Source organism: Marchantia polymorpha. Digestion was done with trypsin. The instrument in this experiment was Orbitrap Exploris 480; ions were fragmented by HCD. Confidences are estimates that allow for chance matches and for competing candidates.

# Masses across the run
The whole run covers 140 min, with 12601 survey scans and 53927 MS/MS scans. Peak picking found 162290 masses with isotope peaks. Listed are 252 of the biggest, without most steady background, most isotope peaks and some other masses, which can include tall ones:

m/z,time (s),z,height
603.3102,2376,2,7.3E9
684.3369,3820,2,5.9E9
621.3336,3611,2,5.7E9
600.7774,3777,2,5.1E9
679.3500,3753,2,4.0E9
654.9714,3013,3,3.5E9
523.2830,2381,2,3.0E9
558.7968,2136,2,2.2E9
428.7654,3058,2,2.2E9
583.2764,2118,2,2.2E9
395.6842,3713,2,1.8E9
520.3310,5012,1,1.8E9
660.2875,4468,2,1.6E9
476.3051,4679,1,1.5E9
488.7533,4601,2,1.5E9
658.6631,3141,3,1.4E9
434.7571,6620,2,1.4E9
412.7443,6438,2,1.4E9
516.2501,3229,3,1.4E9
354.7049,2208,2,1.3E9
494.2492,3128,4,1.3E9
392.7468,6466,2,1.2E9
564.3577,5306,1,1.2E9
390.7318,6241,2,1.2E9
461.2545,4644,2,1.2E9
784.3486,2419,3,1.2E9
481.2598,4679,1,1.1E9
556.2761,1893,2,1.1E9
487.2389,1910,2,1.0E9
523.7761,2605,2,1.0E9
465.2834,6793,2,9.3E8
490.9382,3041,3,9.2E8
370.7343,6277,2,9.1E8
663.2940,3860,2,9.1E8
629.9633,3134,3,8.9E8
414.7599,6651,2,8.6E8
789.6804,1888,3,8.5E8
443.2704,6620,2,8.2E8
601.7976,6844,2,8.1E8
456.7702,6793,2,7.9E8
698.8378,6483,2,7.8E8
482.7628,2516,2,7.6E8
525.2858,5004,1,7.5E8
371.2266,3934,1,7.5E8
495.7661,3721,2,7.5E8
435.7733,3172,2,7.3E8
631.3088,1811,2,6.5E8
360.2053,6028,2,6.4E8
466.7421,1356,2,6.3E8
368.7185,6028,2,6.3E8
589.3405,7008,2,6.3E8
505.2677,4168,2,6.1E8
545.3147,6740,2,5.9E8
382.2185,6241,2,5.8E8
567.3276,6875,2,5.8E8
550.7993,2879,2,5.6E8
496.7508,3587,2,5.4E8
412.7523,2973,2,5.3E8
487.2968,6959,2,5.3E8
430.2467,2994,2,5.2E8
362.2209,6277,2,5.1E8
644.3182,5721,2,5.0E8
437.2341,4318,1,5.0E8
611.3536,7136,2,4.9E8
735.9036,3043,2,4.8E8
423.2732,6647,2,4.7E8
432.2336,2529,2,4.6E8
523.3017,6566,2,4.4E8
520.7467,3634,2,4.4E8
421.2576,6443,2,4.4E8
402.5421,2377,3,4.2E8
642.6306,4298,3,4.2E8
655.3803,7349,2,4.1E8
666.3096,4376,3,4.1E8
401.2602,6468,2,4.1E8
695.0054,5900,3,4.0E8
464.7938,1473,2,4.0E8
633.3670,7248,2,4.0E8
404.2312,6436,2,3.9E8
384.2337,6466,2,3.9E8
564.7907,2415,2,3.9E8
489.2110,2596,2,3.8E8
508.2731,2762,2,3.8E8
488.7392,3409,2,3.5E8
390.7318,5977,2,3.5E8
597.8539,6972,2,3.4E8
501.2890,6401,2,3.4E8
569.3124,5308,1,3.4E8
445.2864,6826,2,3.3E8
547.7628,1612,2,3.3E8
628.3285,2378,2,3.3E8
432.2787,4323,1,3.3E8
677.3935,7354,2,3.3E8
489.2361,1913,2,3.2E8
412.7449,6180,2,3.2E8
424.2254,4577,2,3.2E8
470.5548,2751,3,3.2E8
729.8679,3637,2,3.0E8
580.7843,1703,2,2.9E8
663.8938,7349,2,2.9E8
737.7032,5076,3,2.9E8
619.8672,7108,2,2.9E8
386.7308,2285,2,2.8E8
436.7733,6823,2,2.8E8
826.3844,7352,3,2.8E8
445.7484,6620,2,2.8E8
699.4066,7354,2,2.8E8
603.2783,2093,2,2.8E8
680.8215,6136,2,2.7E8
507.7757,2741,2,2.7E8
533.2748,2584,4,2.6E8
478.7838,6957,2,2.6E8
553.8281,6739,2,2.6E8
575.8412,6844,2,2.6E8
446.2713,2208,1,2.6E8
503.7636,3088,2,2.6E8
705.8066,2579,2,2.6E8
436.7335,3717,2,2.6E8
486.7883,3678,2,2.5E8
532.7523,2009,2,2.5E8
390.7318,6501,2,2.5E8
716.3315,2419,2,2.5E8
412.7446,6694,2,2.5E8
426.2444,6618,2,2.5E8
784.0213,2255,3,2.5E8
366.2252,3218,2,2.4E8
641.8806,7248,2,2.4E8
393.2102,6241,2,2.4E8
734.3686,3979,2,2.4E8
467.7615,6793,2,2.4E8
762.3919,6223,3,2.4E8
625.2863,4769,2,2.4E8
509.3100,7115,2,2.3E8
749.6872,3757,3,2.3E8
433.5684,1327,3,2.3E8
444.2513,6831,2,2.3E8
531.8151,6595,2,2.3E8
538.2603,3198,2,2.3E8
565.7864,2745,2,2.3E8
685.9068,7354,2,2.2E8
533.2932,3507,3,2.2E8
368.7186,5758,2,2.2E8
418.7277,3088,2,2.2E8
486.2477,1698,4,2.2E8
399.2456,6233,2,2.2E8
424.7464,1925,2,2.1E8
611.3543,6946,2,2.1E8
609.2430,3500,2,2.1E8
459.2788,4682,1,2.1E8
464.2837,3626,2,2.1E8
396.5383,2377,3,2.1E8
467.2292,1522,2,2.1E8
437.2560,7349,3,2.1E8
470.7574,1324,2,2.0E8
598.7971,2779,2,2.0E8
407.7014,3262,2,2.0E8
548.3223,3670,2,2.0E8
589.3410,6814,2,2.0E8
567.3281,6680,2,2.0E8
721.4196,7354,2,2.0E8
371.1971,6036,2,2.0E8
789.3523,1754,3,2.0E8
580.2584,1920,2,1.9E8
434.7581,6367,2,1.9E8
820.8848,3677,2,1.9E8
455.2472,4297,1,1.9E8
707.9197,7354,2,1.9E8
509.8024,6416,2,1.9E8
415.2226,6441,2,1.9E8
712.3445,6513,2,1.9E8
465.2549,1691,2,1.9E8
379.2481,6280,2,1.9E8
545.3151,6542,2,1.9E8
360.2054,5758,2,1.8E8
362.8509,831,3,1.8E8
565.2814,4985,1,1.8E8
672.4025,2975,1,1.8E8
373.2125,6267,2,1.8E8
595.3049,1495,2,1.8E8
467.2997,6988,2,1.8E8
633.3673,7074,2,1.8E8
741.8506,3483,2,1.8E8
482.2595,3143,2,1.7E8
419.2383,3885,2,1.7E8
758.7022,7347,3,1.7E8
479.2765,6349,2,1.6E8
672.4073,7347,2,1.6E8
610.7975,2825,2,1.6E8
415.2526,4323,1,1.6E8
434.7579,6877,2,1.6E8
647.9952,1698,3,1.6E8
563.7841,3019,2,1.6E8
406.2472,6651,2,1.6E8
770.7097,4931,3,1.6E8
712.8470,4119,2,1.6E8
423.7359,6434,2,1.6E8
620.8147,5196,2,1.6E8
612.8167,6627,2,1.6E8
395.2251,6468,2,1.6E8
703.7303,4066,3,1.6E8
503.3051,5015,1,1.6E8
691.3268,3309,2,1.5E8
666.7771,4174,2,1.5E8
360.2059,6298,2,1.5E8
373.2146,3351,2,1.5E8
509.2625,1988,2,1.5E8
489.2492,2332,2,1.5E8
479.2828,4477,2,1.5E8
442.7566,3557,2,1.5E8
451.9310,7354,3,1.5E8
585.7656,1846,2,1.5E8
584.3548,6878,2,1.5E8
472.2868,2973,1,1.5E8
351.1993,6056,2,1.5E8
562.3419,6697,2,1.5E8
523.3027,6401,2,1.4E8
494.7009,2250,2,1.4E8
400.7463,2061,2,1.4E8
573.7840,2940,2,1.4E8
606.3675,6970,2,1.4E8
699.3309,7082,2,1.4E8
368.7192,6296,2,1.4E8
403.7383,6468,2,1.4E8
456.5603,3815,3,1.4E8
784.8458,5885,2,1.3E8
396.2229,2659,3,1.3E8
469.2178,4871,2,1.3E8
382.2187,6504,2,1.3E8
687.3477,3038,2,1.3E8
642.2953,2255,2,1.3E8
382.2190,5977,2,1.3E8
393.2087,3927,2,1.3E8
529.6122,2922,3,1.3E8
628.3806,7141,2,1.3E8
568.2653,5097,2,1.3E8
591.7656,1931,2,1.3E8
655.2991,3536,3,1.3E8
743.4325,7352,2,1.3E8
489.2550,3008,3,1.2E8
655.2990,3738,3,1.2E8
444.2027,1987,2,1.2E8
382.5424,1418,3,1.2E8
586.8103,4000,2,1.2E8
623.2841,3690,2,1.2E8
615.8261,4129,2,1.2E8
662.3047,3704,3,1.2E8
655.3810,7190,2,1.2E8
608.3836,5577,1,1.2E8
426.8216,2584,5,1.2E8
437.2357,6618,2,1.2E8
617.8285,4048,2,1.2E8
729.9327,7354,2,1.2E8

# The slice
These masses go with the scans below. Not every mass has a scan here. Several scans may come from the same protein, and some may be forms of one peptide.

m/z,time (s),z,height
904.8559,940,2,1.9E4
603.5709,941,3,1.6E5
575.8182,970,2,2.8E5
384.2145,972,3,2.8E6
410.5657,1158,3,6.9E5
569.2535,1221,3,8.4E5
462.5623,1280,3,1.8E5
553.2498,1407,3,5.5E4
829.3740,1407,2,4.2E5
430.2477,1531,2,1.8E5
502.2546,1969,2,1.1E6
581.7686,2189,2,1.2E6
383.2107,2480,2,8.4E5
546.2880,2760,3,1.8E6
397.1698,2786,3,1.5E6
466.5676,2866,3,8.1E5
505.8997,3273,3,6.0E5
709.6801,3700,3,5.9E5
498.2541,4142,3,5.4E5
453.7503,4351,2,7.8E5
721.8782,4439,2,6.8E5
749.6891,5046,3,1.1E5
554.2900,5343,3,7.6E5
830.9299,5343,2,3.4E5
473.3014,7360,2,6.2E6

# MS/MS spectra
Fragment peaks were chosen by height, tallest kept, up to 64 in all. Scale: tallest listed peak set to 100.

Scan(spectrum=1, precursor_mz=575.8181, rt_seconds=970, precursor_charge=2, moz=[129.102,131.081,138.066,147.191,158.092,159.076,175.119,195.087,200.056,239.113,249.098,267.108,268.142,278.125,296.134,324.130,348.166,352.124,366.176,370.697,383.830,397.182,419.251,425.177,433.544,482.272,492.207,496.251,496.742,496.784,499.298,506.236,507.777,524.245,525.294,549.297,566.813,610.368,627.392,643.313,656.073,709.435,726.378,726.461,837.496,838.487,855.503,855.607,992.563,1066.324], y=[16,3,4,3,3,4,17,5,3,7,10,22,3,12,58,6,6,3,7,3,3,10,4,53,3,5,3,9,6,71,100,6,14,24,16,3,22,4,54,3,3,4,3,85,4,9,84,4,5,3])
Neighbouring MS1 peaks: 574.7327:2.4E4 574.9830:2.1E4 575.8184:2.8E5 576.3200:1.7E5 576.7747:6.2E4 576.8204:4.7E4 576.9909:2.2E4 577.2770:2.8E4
Top hit: TGHEVKPGGIR - almost certain, 99%
Protein: Peptidase C14 caspase domain-containing protein (AXG93_163s1010, A0A176VDT2)
Peak labels: 131.081 = a2, 158.092 = y1-NH3, 159.076 = b2, 175.119 = y1, 195.087 = int GH, 239.113 = int HE-CO, 249.098 = int HE-H2O, 267.108 = int HE, 268.142 = a3, 278.125 = b3-H2O, 296.134 = b3, 324.130 = int GHE, 348.166 = int HEV-H2O, 366.176 = int HEV, 397.182 = a4, 419.251 = y8-H2O 2+, 425.177 = b4, 482.272 = y5-NH3, 496.251 = a5, 496.784 = y9 2+, 499.298 = y5, 506.236 = b5-H2O, 524.245 = b5, 525.294 = y10 2+, 566.813 = parent-H2O 2+, 610.368 = y6-NH3, 627.392 = y6, 709.435 = y7-NH3, 726.461 = y7, 837.496 = y8-H2O, 855.503 = y8, 992.563 = y9

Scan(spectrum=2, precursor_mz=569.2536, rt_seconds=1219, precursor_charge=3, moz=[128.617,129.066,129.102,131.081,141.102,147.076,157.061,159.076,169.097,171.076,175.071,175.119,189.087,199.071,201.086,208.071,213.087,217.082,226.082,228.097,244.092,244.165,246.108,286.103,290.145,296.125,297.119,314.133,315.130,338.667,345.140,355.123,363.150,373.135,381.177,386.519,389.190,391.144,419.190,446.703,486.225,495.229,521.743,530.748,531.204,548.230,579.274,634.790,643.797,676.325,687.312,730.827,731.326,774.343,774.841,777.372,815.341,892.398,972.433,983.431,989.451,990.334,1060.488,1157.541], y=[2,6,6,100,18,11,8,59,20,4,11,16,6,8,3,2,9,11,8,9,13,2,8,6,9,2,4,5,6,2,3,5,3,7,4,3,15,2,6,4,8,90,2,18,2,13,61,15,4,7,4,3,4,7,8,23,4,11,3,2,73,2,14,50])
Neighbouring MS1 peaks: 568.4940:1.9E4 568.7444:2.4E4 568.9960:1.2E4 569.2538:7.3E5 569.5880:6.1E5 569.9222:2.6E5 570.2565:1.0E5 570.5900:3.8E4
Top hit: SASSSEPAPDTKEEDR - almost certain, 99%
Protein: Spatacsin C-terminal domain-containing protein (Mp_4g01220, A0AAF6B538)
Peak labels: 131.081 = a2, 141.102 = int PA-CO, 147.076 = int SS-CO, 157.061 = int SS-H2O, 159.076 = b2, 169.097 = int PA, 175.071 = int SS, 175.119 = y1, 189.087 = int SE-CO, 199.071 = int SE-H2O, 213.087 = int PD, 217.082 = int SE, 228.097 = b3-H2O, 246.108 = b3, 290.145 = y2, 296.125 = int SEP-H2O, 314.133 = int SEP, 315.130 = b4-H2O, 338.667 = y5 2+, 381.177 = int PAPD, 389.190 = y6 2+, 391.144 = int SSSE, 419.190 = y3, 446.703 = y7 2+, 486.225 = y8-H2O 2+, 495.229 = y8 2+, 521.743 = y9-H2O 2+, 530.748 = y9 2+, 531.204 = b6-H2O, 548.230 = y4, 579.274 = y10 2+, 634.790 = y11-H2O 2+, 643.797 = y11 2+, 676.325 = y5, 687.312 = y12 2+, 730.827 = y13 2+, 731.326 = y13 2+ iso1, 774.343 = y14 2+, 774.841 = y14 2+ iso1, 777.372 = y6, 892.398 = y7, 972.433 = y8-NH3, 989.451 = y8, 1060.488 = y9, 1157.541 = y10

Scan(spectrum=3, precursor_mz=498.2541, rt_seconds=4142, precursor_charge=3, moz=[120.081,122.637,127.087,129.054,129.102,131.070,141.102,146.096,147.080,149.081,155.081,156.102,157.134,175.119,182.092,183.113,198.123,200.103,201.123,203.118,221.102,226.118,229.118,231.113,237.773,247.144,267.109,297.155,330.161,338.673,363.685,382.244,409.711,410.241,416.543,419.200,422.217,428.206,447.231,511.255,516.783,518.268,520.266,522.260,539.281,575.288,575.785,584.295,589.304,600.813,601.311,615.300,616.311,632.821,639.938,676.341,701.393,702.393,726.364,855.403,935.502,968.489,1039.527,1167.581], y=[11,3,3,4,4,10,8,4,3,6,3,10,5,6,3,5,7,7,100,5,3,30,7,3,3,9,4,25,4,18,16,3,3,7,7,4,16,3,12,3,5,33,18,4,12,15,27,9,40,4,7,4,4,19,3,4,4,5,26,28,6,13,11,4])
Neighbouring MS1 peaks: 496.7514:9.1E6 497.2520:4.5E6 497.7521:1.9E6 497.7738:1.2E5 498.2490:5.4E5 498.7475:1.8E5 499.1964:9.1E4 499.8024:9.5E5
Top hit: DIPQAIEHAASQGR - almost certain, 99%
Protein: Transcription factor 25 (Mp_1g26590, A0AAF6AUK2)
Peak labels: 175.119 = y1, 198.123 = int PQ-CO, 200.103 = int QA, 201.123 = a2, 226.118 = int PQ, 229.118 = b2, 267.109 = int EH, 297.155 = int PQA, 363.685 = y7 2+, 410.241 = int IPQA, 419.200 = y8-H2O 2+, 422.217 = y12 3+, 428.206 = y8 2+, 447.231 = y4, 518.268 = y5, 520.266 = y10 2+, 539.281 = int PQAIE, 575.288 = y11-H2O 2+, 575.785 = y11-NH3 2+, 584.295 = y11 2+, 589.304 = y6, 632.821 = y12 2+, 676.341 = int PQAIEH, 726.364 = y7, 855.403 = y8, 968.489 = y9, 1039.527 = y10, 1167.581 = y11

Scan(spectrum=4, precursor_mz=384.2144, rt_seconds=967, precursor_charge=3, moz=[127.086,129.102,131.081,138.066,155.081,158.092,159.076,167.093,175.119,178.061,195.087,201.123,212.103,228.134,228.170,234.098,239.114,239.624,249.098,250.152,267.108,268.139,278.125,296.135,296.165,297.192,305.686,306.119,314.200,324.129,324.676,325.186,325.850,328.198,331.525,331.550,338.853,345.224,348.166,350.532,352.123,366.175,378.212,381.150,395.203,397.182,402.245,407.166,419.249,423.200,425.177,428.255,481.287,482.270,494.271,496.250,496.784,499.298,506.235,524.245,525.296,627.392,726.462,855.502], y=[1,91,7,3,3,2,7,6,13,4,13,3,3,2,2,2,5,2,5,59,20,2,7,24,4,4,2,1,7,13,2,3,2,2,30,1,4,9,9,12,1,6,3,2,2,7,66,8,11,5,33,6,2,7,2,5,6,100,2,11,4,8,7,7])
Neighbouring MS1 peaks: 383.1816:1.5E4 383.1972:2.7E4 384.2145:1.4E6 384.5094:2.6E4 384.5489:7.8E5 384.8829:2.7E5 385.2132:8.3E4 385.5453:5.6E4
The same neutral mass as scan 1, at another charge and at about the same time. Recurring here: scan 1's b5, y1, y5, y6, y7, y8, y9 2+ and y10 2+.
Top hit: TGHEVKPGGIR - almost certain, 99%
Protein: Peptidase C14 caspase domain-containing protein (AXG93_163s1010, A0A176VDT2)
Peak labels: 127.086 = int PG-CO, 131.081 = a2, 155.081 = int PG, 158.092 = y1-NH3, 159.076 = b2, 167.093 = int GH-CO, 175.119 = y1, 195.087 = int GH, 212.103 = int PGG, 228.134 = int GGI, 228.170 = int VK, 239.114 = int HE-CO, 249.098 = int HE-H2O, 250.152 = y5 2+, 267.108 = int HE, 268.139 = a3, 278.125 = b3-H2O, 296.135 = b3, 305.686 = y6-NH3 2+, 306.119 = int GHE-H2O, 314.200 = y6 2+, 324.129 = int GHE, 325.186 = int PGGI, 328.198 = y3-NH3, 331.525 = y9 3+, 345.224 = y3, 348.166 = int HEV-H2O, 350.532 = y10 3+, 366.175 = int HEV, 378.212 = parent-H2O 3+, 397.182 = a4, 402.245 = y4, 407.166 = b4-H2O, 419.249 = y8-H2O 2+, 423.200 = int GHEV, 425.177 = b4, 428.255 = y8 2+, 482.270 = y5-NH3, 494.271 = int HEVK, 496.250 = a5, 496.784 = y9 2+, 499.298 = y5, 506.235 = b5-H2O, 524.245 = b5, 525.296 = y10 2+, 627.392 = y6, 726.462 = y7, 855.502 = y8

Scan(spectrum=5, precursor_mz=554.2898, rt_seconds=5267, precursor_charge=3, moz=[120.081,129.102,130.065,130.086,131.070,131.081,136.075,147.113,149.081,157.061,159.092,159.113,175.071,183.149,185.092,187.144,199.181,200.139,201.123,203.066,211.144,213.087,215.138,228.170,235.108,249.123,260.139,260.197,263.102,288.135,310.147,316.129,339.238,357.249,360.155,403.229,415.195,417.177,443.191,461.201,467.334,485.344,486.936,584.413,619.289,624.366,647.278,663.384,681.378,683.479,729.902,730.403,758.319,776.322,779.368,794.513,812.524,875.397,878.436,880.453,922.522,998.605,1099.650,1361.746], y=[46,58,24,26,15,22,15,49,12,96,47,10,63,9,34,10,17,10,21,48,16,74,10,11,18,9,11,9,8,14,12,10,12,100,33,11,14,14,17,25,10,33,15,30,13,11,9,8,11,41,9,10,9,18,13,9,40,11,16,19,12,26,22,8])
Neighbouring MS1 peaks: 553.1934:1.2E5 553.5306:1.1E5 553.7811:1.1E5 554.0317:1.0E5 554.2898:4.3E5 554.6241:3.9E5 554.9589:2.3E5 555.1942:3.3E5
Top hit: SDPDFTWEVVKPLK - almost certain, 99%
Protein: S-adenosylmethionine synthase (MARPO_0657s0001, A0A2R6VYI4)
Peak labels: 120.081 = immonium F, 129.102 = y1-H2O, 130.086 = y1-NH3, 147.113 = y1, 159.092 = immonium W, 175.071 = a2, 183.149 = int PL-CO, 185.092 = int DP-CO, 203.066 = b2, 211.144 = int PL, 213.087 = int DP, 228.170 = int VK, 235.108 = int DF-CO, 249.123 = int FT, 260.139 = int TW-CO, 260.197 = y2, 263.102 = int DF, 288.135 = int TW, 316.129 = int WE, 339.238 = y3-H2O, 357.249 = y3, 360.155 = int PDF, 415.195 = int WEV, 417.177 = int TWE, 461.201 = int PDFT, 467.334 = y4-H2O, 485.344 = y4, 486.936 = y12 3+, 584.413 = y5, 647.278 = int PDFTW, 681.378 = y11 2+, 683.479 = y6, 729.902 = y12 2+, 730.403 = y12 2+ iso1, 776.322 = int PDFTWE, 794.513 = y7-H2O, 812.524 = y7, 998.605 = y8, 1099.650 = y9, 1361.746 = y11
Another precursor seems to contribute: LGEHNIDVLEGNEQFINAAK (4+, m/z 553.53): 403.229 = y4, 663.384 = y6, 779.368 = b7, 878.436 = b8

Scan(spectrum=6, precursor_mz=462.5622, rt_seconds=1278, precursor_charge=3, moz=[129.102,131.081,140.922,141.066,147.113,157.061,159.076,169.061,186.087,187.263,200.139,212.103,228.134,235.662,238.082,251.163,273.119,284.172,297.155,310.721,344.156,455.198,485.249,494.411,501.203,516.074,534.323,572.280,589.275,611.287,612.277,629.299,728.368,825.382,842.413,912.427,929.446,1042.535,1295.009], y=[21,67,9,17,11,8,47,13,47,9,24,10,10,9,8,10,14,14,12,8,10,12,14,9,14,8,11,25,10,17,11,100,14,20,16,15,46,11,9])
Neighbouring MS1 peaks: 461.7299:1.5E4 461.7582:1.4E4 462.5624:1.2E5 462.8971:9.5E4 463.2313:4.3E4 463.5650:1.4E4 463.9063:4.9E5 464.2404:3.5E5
Top hit: ASANLSNVGSSNHK - almost certain, 99%
Protein: Tr-type G domain-containing protein (AXG93_948s1190, A0A176VJH9)
Peak labels: 129.102 = y1-H2O, 131.081 = a2, 141.066 = b2-H2O, 147.113 = y1, 159.076 = b2, 186.087 = int AN, 200.139 = int NL-CO, 212.103 = b3-H2O, 228.134 = int NL, 273.119 = int SAN, 284.172 = y2, 344.156 = b4, 485.249 = y4, 572.280 = y5, 611.287 = y6-H2O, 612.277 = y6-NH3, 629.299 = y6, 728.368 = y7, 825.382 = y8-NH3, 842.413 = y8, 912.427 = y9-NH3, 929.446 = y9, 1042.535 = y10

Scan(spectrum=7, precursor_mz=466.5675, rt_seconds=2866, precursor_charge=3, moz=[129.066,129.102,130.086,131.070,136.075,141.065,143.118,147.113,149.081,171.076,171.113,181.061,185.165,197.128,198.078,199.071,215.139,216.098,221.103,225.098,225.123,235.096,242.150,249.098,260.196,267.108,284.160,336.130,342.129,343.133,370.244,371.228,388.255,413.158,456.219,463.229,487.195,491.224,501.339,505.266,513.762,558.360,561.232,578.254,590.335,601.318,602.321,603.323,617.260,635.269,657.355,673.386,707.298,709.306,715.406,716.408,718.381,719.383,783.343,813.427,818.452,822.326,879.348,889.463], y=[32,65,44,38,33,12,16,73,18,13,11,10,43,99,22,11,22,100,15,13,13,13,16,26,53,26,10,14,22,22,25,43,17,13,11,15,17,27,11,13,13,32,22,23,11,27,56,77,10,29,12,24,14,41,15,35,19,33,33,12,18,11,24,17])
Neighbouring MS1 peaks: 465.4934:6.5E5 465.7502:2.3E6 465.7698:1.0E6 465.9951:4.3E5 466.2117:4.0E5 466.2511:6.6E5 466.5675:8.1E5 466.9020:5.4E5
Top hit: ELEHSEDGLQLK - almost certain, 99%
Protein: Spatacsin C-terminal domain-containing protein (Mp_4g01220, A0AAF6B538)
Peak labels: 129.102 = y1-H2O, 130.086 = y1-NH3, 147.113 = y1, 215.139 = a2, 225.123 = b2-H2O, 260.196 = y2, 370.244 = y3-H2O, 371.228 = y3-NH3, 388.255 = y3, 491.224 = b4-H2O, 501.339 = y4, 513.762 = y9 2+, 558.360 = y5, 578.254 = b5-H2O, 673.386 = y6, 707.298 = b6-H2O, 822.326 = b7-H2O, 879.348 = b8-H2O, 889.463 = y8

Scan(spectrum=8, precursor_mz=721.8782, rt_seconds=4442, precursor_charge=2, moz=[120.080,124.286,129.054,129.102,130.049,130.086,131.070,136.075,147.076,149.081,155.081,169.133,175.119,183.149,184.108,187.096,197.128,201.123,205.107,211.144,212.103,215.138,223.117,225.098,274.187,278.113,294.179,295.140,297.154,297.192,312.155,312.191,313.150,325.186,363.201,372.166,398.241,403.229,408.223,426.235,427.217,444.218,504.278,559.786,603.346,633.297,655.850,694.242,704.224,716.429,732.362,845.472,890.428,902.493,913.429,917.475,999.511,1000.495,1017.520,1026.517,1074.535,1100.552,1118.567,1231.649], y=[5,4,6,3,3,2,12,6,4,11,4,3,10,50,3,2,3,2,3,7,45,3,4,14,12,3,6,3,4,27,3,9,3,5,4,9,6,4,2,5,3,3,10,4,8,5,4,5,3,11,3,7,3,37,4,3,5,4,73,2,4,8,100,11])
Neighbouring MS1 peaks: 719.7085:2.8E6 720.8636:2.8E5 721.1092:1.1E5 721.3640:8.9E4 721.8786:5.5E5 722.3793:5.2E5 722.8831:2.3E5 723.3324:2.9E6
Top hit: GGPITN[+0.9840]GELVTEVR - almost certain, 99%
Protein: Peptidase C14 caspase domain-containing protein (AXG93_163s1010, A0A176VDT2)
Peak labels: 155.081 = int GP, 175.119 = y1, 183.149 = int PI-CO, 184.108 = a3, 197.128 = int IT-H2O, 201.123 = int VT, 211.144 = int PI, 212.103 = b3, 215.138 = int IT, 274.187 = y2, 294.179 = int PIT-H2O, 297.192 = a4, 312.191 = int PIT, 325.186 = b4, 398.241 = a5, 403.229 = y3, 408.223 = b5-H2O, 426.235 = b5, 427.217 = int PITN[+0.9840], 504.278 = y4, 559.786 = y10 2+, 603.346 = y5, 655.850 = y12-H2O 2+, 716.429 = y6, 845.472 = y7, 902.493 = y8, 999.511 = y9-H2O, 1000.495 = y9-NH3, 1017.520 = y9, 1100.552 = y10-H2O, 1118.567 = y10, 1231.649 = y11

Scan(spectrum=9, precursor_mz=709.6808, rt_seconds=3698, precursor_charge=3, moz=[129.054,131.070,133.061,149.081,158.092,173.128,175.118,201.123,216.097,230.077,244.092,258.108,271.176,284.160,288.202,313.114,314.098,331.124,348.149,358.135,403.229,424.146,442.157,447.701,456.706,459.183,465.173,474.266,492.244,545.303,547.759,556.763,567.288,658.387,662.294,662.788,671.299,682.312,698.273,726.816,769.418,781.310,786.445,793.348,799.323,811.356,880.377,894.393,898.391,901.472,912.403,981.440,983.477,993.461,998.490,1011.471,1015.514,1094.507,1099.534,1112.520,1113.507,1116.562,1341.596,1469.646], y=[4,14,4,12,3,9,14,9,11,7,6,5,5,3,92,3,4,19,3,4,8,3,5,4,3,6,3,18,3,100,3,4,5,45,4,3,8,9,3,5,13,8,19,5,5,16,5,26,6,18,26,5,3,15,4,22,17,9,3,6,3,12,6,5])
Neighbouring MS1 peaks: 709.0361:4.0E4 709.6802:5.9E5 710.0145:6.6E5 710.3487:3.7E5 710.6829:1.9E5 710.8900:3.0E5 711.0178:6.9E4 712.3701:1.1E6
Top hit: ISTQHDETVTNDQIAADLR - almost certain, 99%
Protein: S-adenosylmethionine synthase (MARPO_0657s0001, A0A2R6VYI4)
Peak labels: 158.092 = y1-NH3, 173.128 = a2, 175.118 = y1, 201.123 = b2, 216.097 = int TN, 230.077 = int ND, 244.092 = int DQ, 258.108 = int AAD, 271.176 = y2-NH3, 284.160 = b3-H2O, 288.202 = y2, 313.114 = int TND-H2O, 331.124 = int TND, 358.135 = int NDQ, 403.229 = y3, 447.701 = b8-H2O 2+, 456.706 = b8 2+, 459.183 = int TNDQ, 474.266 = y4, 545.303 = y5, 547.759 = b10-H2O 2+, 556.763 = b10 2+, 567.288 = b5, 658.387 = y6, 662.294 = b12-H2O 2+, 662.788 = b12-NH3 2+, 671.299 = b12 2+, 682.312 = b6, 726.816 = b13-NH3 2+, 769.418 = y7-NH3, 786.445 = y7, 793.348 = b7-H2O, 811.356 = b7, 894.393 = b8-H2O, 901.472 = y8, 912.403 = b8, 983.477 = a9, 993.461 = b9-H2O, 998.490 = y9-NH3, 1011.471 = b9, 1015.514 = y9, 1094.507 = b10-H2O, 1099.534 = y10-NH3, 1112.520 = b10, 1116.562 = y10, 1341.596 = b12, 1469.646 = b13

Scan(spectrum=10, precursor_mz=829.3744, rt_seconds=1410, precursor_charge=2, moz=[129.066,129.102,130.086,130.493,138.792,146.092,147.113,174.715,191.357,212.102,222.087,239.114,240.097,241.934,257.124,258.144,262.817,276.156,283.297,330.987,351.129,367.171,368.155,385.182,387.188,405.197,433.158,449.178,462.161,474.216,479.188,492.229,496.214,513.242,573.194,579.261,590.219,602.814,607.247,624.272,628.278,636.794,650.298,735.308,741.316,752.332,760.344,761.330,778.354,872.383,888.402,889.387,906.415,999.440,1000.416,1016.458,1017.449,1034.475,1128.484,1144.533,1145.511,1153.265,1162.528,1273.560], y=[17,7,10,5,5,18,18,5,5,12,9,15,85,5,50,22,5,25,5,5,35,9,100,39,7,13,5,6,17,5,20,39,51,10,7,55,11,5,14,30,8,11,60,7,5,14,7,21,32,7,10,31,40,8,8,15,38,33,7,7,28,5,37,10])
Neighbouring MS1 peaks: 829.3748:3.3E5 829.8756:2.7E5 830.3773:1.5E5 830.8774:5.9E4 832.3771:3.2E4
Top hit: [-17.0265]-QQQQQQQQASSEEK - almost certain, 99%
Protein: Transcription factor 25 (Mp_1g26590, A0AAF6AUK2)
Peak labels: 129.102 = y1-H2O, 130.086 = y1-NH3, 147.113 = y1, 212.102 = a2, 222.087 = b2-H2O, 240.097 = b2, 257.124 = int QQ, 258.144 = y2-H2O, 276.156 = y2, 351.129 = b3-NH3, 368.155 = b3, 385.182 = int QQQ, 387.188 = y3-H2O, 405.197 = y3, 433.158 = int SSEE, 474.216 = y4-H2O, 479.188 = b4-NH3, 492.229 = y4, 496.214 = b4, 513.242 = int QQQQ, 579.261 = y5, 607.247 = b5-NH3, 624.272 = b5, 636.794 = y11-H2O 2+, 650.298 = y6, 735.308 = b6-NH3, 752.332 = b6, 760.344 = y7-H2O, 761.330 = y7-NH3, 778.354 = y7, 888.402 = y8-H2O, 889.387 = y8-NH3, 906.415 = y8, 1016.458 = y9-H2O, 1017.449 = y9-NH3, 1034.475 = y9, 1145.511 = y10-NH3, 1162.528 = y10, 1273.560 = y11-NH3

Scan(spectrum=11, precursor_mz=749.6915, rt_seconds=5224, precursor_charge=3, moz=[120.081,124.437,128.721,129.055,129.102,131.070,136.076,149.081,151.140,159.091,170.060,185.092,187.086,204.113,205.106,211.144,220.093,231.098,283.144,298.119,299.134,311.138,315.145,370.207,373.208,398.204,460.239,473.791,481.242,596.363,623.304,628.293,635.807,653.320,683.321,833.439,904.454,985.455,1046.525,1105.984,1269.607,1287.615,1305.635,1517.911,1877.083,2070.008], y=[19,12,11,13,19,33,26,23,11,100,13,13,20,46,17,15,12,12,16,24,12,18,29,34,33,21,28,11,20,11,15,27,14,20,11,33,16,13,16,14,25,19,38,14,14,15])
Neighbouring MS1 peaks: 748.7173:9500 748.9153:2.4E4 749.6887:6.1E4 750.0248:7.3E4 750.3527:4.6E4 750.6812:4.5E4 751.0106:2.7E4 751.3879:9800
Top hit: no reliable match

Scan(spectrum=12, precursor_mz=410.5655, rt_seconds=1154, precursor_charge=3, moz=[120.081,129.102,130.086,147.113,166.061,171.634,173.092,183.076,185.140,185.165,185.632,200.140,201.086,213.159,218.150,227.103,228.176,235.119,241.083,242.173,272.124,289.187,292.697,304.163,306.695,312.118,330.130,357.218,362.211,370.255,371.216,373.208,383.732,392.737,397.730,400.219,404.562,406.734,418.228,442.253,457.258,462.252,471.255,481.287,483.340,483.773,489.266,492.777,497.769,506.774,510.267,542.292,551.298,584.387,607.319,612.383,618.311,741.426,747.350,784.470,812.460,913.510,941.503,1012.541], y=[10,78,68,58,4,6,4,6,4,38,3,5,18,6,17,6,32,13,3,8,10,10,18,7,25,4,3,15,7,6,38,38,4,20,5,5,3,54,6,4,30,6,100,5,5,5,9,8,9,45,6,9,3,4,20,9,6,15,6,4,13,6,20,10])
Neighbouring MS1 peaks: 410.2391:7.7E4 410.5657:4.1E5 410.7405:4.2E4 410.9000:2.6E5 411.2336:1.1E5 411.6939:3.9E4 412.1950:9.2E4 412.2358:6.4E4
Top hit: QNSLQLKEAAK - less likely, 20% or AVQGKTNLAEAK - less likely, 10% or something else - more likely than not, 70%
More than one sequence is compatible with the scan.
Protein: Myb/SANT-like DNA-binding domain-containing protein (AXG93_2035s1550, A0A176VR32), if the peptide is right
Peak labels for the leading candidate: 129.102 = y1-H2O, 130.086 = y1-NH3, 147.113 = y1, 173.092 = int EA-CO, 183.076 = int EA-H2O, 200.140 = y2-H2O, 201.086 = int EA, 218.150 = y2, 272.124 = int EAA, 289.187 = y3, 397.730 = b7-H2O 2+, 400.219 = y4-H2O, 404.562 = parent-H2O 3+, 406.734 = b7 2+, 418.228 = y4, 462.252 = b8-H2O 2+, 471.255 = b8 2+, 497.769 = b9-H2O 2+, 506.774 = b9 2+, 542.292 = b10 2+, 784.470 = a7, 812.460 = b7, 913.510 = a8, 941.503 = b8, 1012.541 = b9

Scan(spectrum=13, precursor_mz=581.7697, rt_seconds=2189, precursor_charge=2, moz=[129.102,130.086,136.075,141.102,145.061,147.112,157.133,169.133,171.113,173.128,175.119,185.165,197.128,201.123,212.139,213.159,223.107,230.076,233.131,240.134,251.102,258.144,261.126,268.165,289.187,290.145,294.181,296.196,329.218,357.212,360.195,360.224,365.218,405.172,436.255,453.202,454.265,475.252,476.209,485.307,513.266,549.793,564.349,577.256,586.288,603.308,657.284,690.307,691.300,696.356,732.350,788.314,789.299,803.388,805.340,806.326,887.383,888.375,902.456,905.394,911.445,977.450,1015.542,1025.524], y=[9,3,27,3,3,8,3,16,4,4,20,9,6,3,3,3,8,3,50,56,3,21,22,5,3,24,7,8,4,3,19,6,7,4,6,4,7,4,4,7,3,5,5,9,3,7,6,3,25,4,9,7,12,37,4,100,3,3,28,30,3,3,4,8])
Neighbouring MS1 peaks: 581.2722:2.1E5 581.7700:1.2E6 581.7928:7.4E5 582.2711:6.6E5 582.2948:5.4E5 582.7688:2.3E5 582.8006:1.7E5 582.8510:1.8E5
Top hit: not identified

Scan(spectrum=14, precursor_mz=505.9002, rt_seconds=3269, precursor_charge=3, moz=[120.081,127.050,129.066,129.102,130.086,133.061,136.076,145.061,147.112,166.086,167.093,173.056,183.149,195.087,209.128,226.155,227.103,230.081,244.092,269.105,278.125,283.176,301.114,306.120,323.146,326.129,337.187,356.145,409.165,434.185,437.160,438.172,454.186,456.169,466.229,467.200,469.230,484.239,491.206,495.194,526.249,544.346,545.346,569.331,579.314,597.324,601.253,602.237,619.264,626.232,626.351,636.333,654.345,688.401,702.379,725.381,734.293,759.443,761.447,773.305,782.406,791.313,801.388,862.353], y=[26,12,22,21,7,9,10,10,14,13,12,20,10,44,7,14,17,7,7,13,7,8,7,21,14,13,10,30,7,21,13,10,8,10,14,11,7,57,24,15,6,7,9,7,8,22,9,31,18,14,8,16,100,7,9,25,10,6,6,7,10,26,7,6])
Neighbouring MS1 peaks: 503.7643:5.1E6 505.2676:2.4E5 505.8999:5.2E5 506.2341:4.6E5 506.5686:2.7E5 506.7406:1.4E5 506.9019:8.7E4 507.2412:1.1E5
Top hit: KPEEIGAGDQGHMF - almost certain, 99%
Protein: S-adenosylmethionine synthase (MARPO_0657s0001, A0A2R6VYI4)
Peak labels: 120.081 = immonium F, 129.066 = int GA, 145.061 = int GD-CO, 166.086 = y1, 167.093 = int GH-CO, 173.056 = int GD, 195.087 = int GH, 209.128 = b2-NH3, 226.155 = b2, 227.103 = int PE, 244.092 = int DQ, 269.105 = int HM, 301.114 = int GDQ, 323.146 = int QGH, 326.129 = int GHM, 337.187 = b3-H2O, 356.145 = int PEE, 434.185 = y3, 438.172 = int DQGH, 454.186 = int QGHM, 466.229 = b4-H2O, 469.230 = int PEEI, 484.239 = b4, 491.206 = y4, 526.249 = int PEEIG, 569.331 = a5, 579.314 = b5-H2O, 597.324 = b5, 602.237 = y5-NH3, 619.264 = y5, 626.351 = a6, 636.333 = b6-H2O, 654.345 = b6, 725.381 = b7, 734.293 = y6, 773.305 = y7-H2O, 782.406 = b8, 791.313 = y7, 862.353 = y8

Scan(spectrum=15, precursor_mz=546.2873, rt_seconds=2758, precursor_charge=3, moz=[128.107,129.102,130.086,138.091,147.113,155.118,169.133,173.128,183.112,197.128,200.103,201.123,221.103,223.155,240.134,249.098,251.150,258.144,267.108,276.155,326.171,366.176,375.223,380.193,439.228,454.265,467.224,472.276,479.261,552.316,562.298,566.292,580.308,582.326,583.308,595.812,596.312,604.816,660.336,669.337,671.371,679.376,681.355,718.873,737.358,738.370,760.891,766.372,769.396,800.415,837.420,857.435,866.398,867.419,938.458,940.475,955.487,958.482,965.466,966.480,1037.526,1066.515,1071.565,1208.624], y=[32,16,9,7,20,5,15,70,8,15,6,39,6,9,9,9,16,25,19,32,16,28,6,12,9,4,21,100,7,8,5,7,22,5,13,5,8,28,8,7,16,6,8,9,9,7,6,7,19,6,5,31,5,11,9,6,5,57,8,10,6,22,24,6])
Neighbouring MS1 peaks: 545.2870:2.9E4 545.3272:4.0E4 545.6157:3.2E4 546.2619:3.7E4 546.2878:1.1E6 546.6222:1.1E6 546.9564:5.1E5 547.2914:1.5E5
Top hit: VTVEHLTGEAQPVEK - almost certain, 99%
Protein: P-type ATPase A domain-containing protein (AXG93_285s1320, A0A176VTL6)
Peak labels: 129.102 = y1-H2O, 130.086 = y1-NH3, 147.113 = y1, 169.133 = int PV-CO, 173.128 = a2, 183.112 = b2-H2O, 197.128 = int PV, 200.103 = int AQ, 201.123 = b2, 223.155 = int HL-CO, 249.098 = int EH-H2O, 251.150 = int HL, 258.144 = y2-H2O, 267.108 = int EH, 276.155 = y2, 326.171 = int PVE, 366.176 = int VEH, 375.223 = y3, 380.193 = int EHL, 454.265 = y4-H2O, 467.224 = int TVEH, 472.276 = y4, 479.261 = int VEHL, 566.292 = b5, 582.326 = y5-H2O, 595.812 = y11-H2O 2+, 604.816 = y11 2+, 660.336 = y12-H2O 2+, 669.337 = y12 2+, 671.371 = y6, 679.376 = b6, 681.355 = b13 2+, 718.873 = y13 2+, 737.358 = b14-NH3 2+, 769.396 = y14 2+, 800.415 = y7, 857.435 = y8, 940.475 = y9-H2O, 958.482 = y9, 966.480 = b9, 1037.526 = b10, 1071.565 = y10, 1208.624 = y11

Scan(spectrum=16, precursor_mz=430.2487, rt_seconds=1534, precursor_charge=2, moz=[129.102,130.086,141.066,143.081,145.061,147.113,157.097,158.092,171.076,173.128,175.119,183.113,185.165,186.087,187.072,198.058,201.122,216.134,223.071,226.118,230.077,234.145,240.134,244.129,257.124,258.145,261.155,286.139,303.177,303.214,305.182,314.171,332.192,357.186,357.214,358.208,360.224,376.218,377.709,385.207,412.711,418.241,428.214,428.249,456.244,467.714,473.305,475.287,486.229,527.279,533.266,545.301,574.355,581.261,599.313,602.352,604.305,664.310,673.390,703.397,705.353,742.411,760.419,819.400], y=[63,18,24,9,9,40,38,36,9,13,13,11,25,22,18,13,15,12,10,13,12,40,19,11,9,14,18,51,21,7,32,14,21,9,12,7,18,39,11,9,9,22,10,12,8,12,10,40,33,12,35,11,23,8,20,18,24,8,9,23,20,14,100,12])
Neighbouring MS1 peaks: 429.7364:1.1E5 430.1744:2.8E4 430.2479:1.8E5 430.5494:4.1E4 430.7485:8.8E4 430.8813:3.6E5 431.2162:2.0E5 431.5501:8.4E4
Top hit: VGEVVAASK - almost certain, 99%
Protein: Ubiquitin carboxyl-terminal hydrolase (AXG93_2543s1090, A0A176VKX3)
Peak labels: 129.102 = a2, 130.086 = y1-NH3, 143.081 = int AA, 147.113 = y1, 157.097 = b2, 187.072 = int GE, 216.134 = y2-H2O, 234.145 = y2, 258.145 = a3, 286.139 = b3, 305.182 = y3, 357.214 = a4, 358.208 = y4-H2O, 376.218 = y4, 385.207 = b4, 475.287 = y5, 574.355 = y6, 703.397 = y7, 742.411 = y8-H2O, 760.419 = y8

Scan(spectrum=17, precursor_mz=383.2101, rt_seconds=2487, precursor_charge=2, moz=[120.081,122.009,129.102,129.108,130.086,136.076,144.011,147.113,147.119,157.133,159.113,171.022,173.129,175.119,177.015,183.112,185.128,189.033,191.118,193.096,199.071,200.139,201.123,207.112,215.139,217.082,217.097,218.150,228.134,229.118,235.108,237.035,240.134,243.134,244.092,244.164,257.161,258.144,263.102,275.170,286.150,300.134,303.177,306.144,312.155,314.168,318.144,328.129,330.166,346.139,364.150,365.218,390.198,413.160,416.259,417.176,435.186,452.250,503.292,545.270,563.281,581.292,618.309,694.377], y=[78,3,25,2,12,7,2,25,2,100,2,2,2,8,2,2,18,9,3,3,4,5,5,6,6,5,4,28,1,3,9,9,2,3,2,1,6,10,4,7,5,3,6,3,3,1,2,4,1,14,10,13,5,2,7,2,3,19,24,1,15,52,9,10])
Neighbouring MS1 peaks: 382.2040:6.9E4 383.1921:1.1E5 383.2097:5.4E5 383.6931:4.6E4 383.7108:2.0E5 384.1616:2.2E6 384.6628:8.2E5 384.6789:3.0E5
Top hit: ALESFAK - highly likely, 95%
Protein: Patatin (AXG93_3943s1250, A0A176WD98)
Peak labels: 120.081 = immonium F, 129.102 = y1-H2O, 130.086 = y1-NH3, 147.113 = y1, 157.133 = a2, 185.128 = b2, 199.071 = int ES-H2O, 200.139 = y2-H2O, 201.123 = y2-NH3, 207.112 = int SF-CO, 215.139 = int LE-CO, 217.082 = int ES, 217.097 = int SF-H2O, 218.150 = y2, 235.108 = int SF, 243.134 = int LE, 306.144 = int SFA, 312.155 = int LES-H2O, 314.168 = b3, 330.166 = int LES, 346.139 = int ESF-H2O, 364.150 = int ESF, 365.218 = y3, 435.186 = int ESFA, 452.250 = y4, 563.281 = y5-H2O, 581.292 = y5, 694.377 = y6

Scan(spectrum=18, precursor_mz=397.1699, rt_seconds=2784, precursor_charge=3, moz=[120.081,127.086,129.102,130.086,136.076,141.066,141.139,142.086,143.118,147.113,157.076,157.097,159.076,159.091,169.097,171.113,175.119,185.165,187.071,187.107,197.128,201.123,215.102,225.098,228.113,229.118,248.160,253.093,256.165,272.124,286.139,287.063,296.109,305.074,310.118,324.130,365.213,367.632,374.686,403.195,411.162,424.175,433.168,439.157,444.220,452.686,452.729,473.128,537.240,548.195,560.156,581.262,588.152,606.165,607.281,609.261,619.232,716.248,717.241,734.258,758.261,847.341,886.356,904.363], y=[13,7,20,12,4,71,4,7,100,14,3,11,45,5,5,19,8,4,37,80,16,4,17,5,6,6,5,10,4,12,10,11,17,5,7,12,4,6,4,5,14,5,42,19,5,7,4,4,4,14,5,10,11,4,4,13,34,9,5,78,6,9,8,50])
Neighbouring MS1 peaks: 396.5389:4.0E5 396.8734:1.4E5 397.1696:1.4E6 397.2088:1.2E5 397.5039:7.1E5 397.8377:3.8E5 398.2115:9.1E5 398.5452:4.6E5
Top hit: ADVGLDADHC[+45.9877]K - almost certain, 99%
Protein: S-adenosylmethionine synthase (MARPO_0657s0001, A0A2R6VYI4)
Peak labels: 129.102 = y1-H2O, 130.086 = y1-NH3, 143.118 = int GL-CO, 147.113 = y1, 157.097 = int VG, 159.076 = a2, 171.113 = int GL, 187.071 = b2, 187.107 = int DV-CO, 201.123 = int LD-CO, 215.102 = int DV, 225.098 = int DH-CO, 229.118 = int LD, 253.093 = int DH, 272.124 = int DVG, 286.139 = b3, 287.063 = int HC[+45.9877], 296.109 = y2, 310.118 = y5 2+, 324.130 = int ADH, 367.632 = y6 2+, 424.175 = y7 2+, 433.168 = y3, 439.157 = int DADH, 452.686 = y8 2+, 473.128 = int ADHC[+45.9877], 548.195 = y4, 619.232 = y5, 716.248 = y6-H2O, 734.258 = y6, 847.341 = y7, 886.356 = y8-H2O, 904.363 = y8

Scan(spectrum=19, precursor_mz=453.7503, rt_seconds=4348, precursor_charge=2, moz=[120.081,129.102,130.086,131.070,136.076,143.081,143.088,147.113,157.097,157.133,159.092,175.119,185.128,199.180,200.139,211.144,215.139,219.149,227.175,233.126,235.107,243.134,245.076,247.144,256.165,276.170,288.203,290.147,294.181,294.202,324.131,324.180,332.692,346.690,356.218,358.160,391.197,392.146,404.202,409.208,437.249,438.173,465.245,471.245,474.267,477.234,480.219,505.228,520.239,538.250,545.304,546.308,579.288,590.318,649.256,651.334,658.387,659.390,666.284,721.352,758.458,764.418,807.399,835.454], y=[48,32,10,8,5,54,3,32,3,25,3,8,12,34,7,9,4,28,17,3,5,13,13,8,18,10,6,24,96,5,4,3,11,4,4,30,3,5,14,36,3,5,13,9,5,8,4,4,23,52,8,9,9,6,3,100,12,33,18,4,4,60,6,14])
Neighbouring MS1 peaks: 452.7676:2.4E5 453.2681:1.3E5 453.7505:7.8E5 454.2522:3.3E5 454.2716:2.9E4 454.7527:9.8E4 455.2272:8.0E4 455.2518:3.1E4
Top hit: AALLEDFK - almost certain, 99%
Protein: NmrA-like domain-containing protein (AXG93_1487s1260, A0A176WN54)
Peak labels: 120.081 = immonium F, 129.102 = y1-H2O, 130.086 = y1-NH3, 143.081 = b2, 147.113 = y1, 157.133 = int AL-CO, 185.128 = int AL, 199.180 = int LL-CO, 215.139 = int LE-CO, 227.175 = int LL, 243.134 = int LE, 245.076 = int ED, 256.165 = b3, 276.170 = y2-H2O, 294.181 = y2, 356.218 = int LLE, 358.160 = int LED, 391.197 = y3-H2O, 392.146 = int EDF, 409.208 = y3, 471.245 = int LLED, 505.228 = int LEDF, 520.239 = y4-H2O, 538.250 = y4, 651.334 = y5, 764.418 = y6, 835.454 = y7

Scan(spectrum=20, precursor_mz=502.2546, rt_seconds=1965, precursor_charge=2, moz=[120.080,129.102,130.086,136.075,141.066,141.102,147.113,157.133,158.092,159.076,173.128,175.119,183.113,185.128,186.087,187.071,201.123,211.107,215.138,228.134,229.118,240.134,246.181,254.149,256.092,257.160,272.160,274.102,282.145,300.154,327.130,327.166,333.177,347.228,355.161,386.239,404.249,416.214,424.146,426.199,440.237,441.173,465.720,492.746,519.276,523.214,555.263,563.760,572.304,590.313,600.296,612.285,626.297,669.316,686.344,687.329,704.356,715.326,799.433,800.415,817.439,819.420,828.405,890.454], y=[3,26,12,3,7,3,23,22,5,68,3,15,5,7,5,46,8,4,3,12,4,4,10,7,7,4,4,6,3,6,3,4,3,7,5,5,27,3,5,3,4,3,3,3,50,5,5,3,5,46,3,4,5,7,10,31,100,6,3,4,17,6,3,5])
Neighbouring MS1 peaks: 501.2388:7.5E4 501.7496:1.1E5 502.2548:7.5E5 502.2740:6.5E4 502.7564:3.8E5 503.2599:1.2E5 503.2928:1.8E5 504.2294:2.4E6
Top hit: DAINAN[+0.9840]GTVK - almost certain, 99%
Protein: START domain-containing protein (AXG93_3818s1050, A0A176VHR0)
Peak labels: 129.102 = y1-H2O, 130.086 = y1-NH3, 147.113 = y1, 157.133 = int AI-CO, 158.092 = int NA-CO, 159.076 = a2, 173.128 = int TV-CO, 183.113 = int TV-H2O, 185.128 = int AI, 186.087 = int NA, 187.071 = b2, 201.123 = int TV, 228.134 = int IN, 246.181 = y2, 256.092 = int N[+0.9840]GT-H2O, 272.160 = a3, 274.102 = int N[+0.9840]GT, 282.145 = b3-H2O, 300.154 = b3, 347.228 = y3, 386.239 = y4-H2O, 404.249 = y4, 519.276 = y5, 572.304 = y6-H2O, 590.313 = y6, 686.344 = y7-H2O, 687.329 = y7-NH3, 704.356 = y7, 799.433 = y8-H2O, 800.415 = y8-NH3, 817.439 = y8

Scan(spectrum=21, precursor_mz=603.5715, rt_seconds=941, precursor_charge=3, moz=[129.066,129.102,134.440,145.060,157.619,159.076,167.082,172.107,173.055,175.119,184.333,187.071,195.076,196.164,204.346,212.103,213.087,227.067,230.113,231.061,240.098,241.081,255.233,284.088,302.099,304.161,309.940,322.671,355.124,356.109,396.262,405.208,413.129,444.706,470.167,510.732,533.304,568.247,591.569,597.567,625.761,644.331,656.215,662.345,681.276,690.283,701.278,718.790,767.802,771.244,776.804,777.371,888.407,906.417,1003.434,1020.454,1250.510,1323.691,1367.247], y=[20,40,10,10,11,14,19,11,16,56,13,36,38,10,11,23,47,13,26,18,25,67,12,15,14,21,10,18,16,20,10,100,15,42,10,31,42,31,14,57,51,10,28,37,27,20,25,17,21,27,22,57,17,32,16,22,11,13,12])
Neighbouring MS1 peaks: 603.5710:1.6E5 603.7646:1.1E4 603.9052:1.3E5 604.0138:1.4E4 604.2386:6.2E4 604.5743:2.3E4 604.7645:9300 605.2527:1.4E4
Top hit: QEDGEDDNEDEKTER - almost certain, 99%
Protein: Transcription factor 25 (Mp_1g26590, A0AAF6AUK2)
Peak labels: 145.060 = int DG-CO, 159.076 = int GE-CO, 173.055 = int DG, 175.119 = y1, 187.071 = int GE, 230.113 = a2, 231.061 = int DD, 240.098 = b2-H2O, 241.081 = b2-NH3, 284.088 = int EDG-H2O, 302.099 = int EDG, 304.161 = y2, 322.671 = y5-H2O 2+, 355.124 = b3-H2O, 356.109 = b3-NH3, 405.208 = y3, 413.129 = b4-NH3, 444.706 = y7-H2O 2+, 510.732 = y8 2+, 533.304 = y4, 568.247 = y9 2+, 597.567 = parent-H2O 3+, 625.761 = y10 2+, 644.331 = y5-H2O, 656.215 = b6-H2O, 662.345 = y5, 681.276 = y11-H2O 2+, 690.283 = y11 2+, 718.790 = y12 2+, 771.244 = b7-H2O, 777.371 = y6, 888.407 = y7-H2O, 906.417 = y7, 1003.434 = y8-NH3, 1020.454 = y8, 1250.510 = y10

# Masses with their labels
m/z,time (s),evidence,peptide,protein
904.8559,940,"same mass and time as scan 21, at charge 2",QEDGEDDNEDEKTER,Transcription factor 25 (A0AAF6AUK2)
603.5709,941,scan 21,QEDGEDDNEDEKTER,Transcription factor 25 (A0AAF6AUK2)
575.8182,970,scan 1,TGHEVKPGGIR,Peptidase C14 caspase domain-containing protein (A0A176VDT2)
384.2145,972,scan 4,TGHEVKPGGIR,Peptidase C14 caspase domain-containing protein (A0A176VDT2)
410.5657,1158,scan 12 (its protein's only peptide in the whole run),QNSLQLKEAAK (only a guess),"Myb/SANT-like DNA-binding domain-containing protein (A0A176VR32), if the peptide is right (rests on one peptide)"
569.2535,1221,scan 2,SASSSEPAPDTKEEDR,Spatacsin C-terminal domain-containing protein (A0AAF6B538)
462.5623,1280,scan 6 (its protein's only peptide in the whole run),ASANLSNVGSSNHK,Tr-type G domain-containing protein (A0A176VJH9) (rests on one peptide)
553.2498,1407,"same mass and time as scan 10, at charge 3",[-17.0265]-QQQQQQQQASSEEK,Transcription factor 25 (A0AAF6AUK2)
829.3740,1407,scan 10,[-17.0265]-QQQQQQQQASSEEK,Transcription factor 25 (A0AAF6AUK2)
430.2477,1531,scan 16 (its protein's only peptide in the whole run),VGEVVAASK,Ubiquitin carboxyl-terminal hydrolase (A0A176VKX3) (rests on one peptide)
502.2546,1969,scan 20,DAINAN[+0.9840]GTVK,START domain-containing protein (A0A176VHR0)
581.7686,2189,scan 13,unknown,-
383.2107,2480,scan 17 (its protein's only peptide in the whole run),ALESFAK,Patatin (A0A176WD98) (rests on one peptide)
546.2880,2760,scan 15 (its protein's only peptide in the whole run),VTVEHLTGEAQPVEK,P-type ATPase A domain-containing protein (A0A176VTL6) (rests on one peptide)
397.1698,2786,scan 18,ADVGLDADHC[+45.9877]K,S-adenosylmethionine synthase (A0A2R6VYI4)
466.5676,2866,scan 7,ELEHSEDGLQLK,Spatacsin C-terminal domain-containing protein (A0AAF6B538)
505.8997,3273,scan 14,KPEEIGAGDQGHMF,S-adenosylmethionine synthase (A0A2R6VYI4)
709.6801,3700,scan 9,ISTQHDETVTNDQIAADLR,S-adenosylmethionine synthase (A0A2R6VYI4)
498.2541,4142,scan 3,DIPQAIEHAASQGR,Transcription factor 25 (A0AAF6AUK2)
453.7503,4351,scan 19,AALLEDFK,NmrA-like domain-containing protein (A0A176WN54)
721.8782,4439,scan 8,GGPITN[+0.9840]GELVTEVR,Peptidase C14 caspase domain-containing protein (A0A176VDT2)
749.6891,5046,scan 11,unknown,-
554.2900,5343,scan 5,SDPDFTWEVVKPLK,S-adenosylmethionine synthase (A0A2R6VYI4)
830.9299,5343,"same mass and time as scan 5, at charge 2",SDPDFTWEVVKPLK,S-adenosylmethionine synthase (A0A2R6VYI4)
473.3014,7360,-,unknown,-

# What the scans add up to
- Scans 1, 4 and 8: 2 peptides of Peptidase C14 caspase domain-containing protein (AXG93_163s1010, A0A176VDT2). These scans cover residues 234-244 and 385-398 of its 451 residues.
- Scans 2 and 7: 2 peptides of Spatacsin C-terminal domain-containing protein (Mp_4g01220, A0AAF6B538). These scans cover residues 376-387 and 427-442 of its 3496 residues.
- Scans 3, 10 and 21: 3 peptides of Transcription factor 25 (Mp_1g26590, A0AAF6AUK2). These scans cover residues 48-62, 96-109 and 604-617 of its 666 residues.
- Scans 5, 9, 14 and 18: 4 peptides of S-adenosylmethionine synthase (MARPO_0657s0001, A0A2R6VYI4). These scans cover residues 81-91, 114-127, 193-211 and 374-387 of its 393 residues.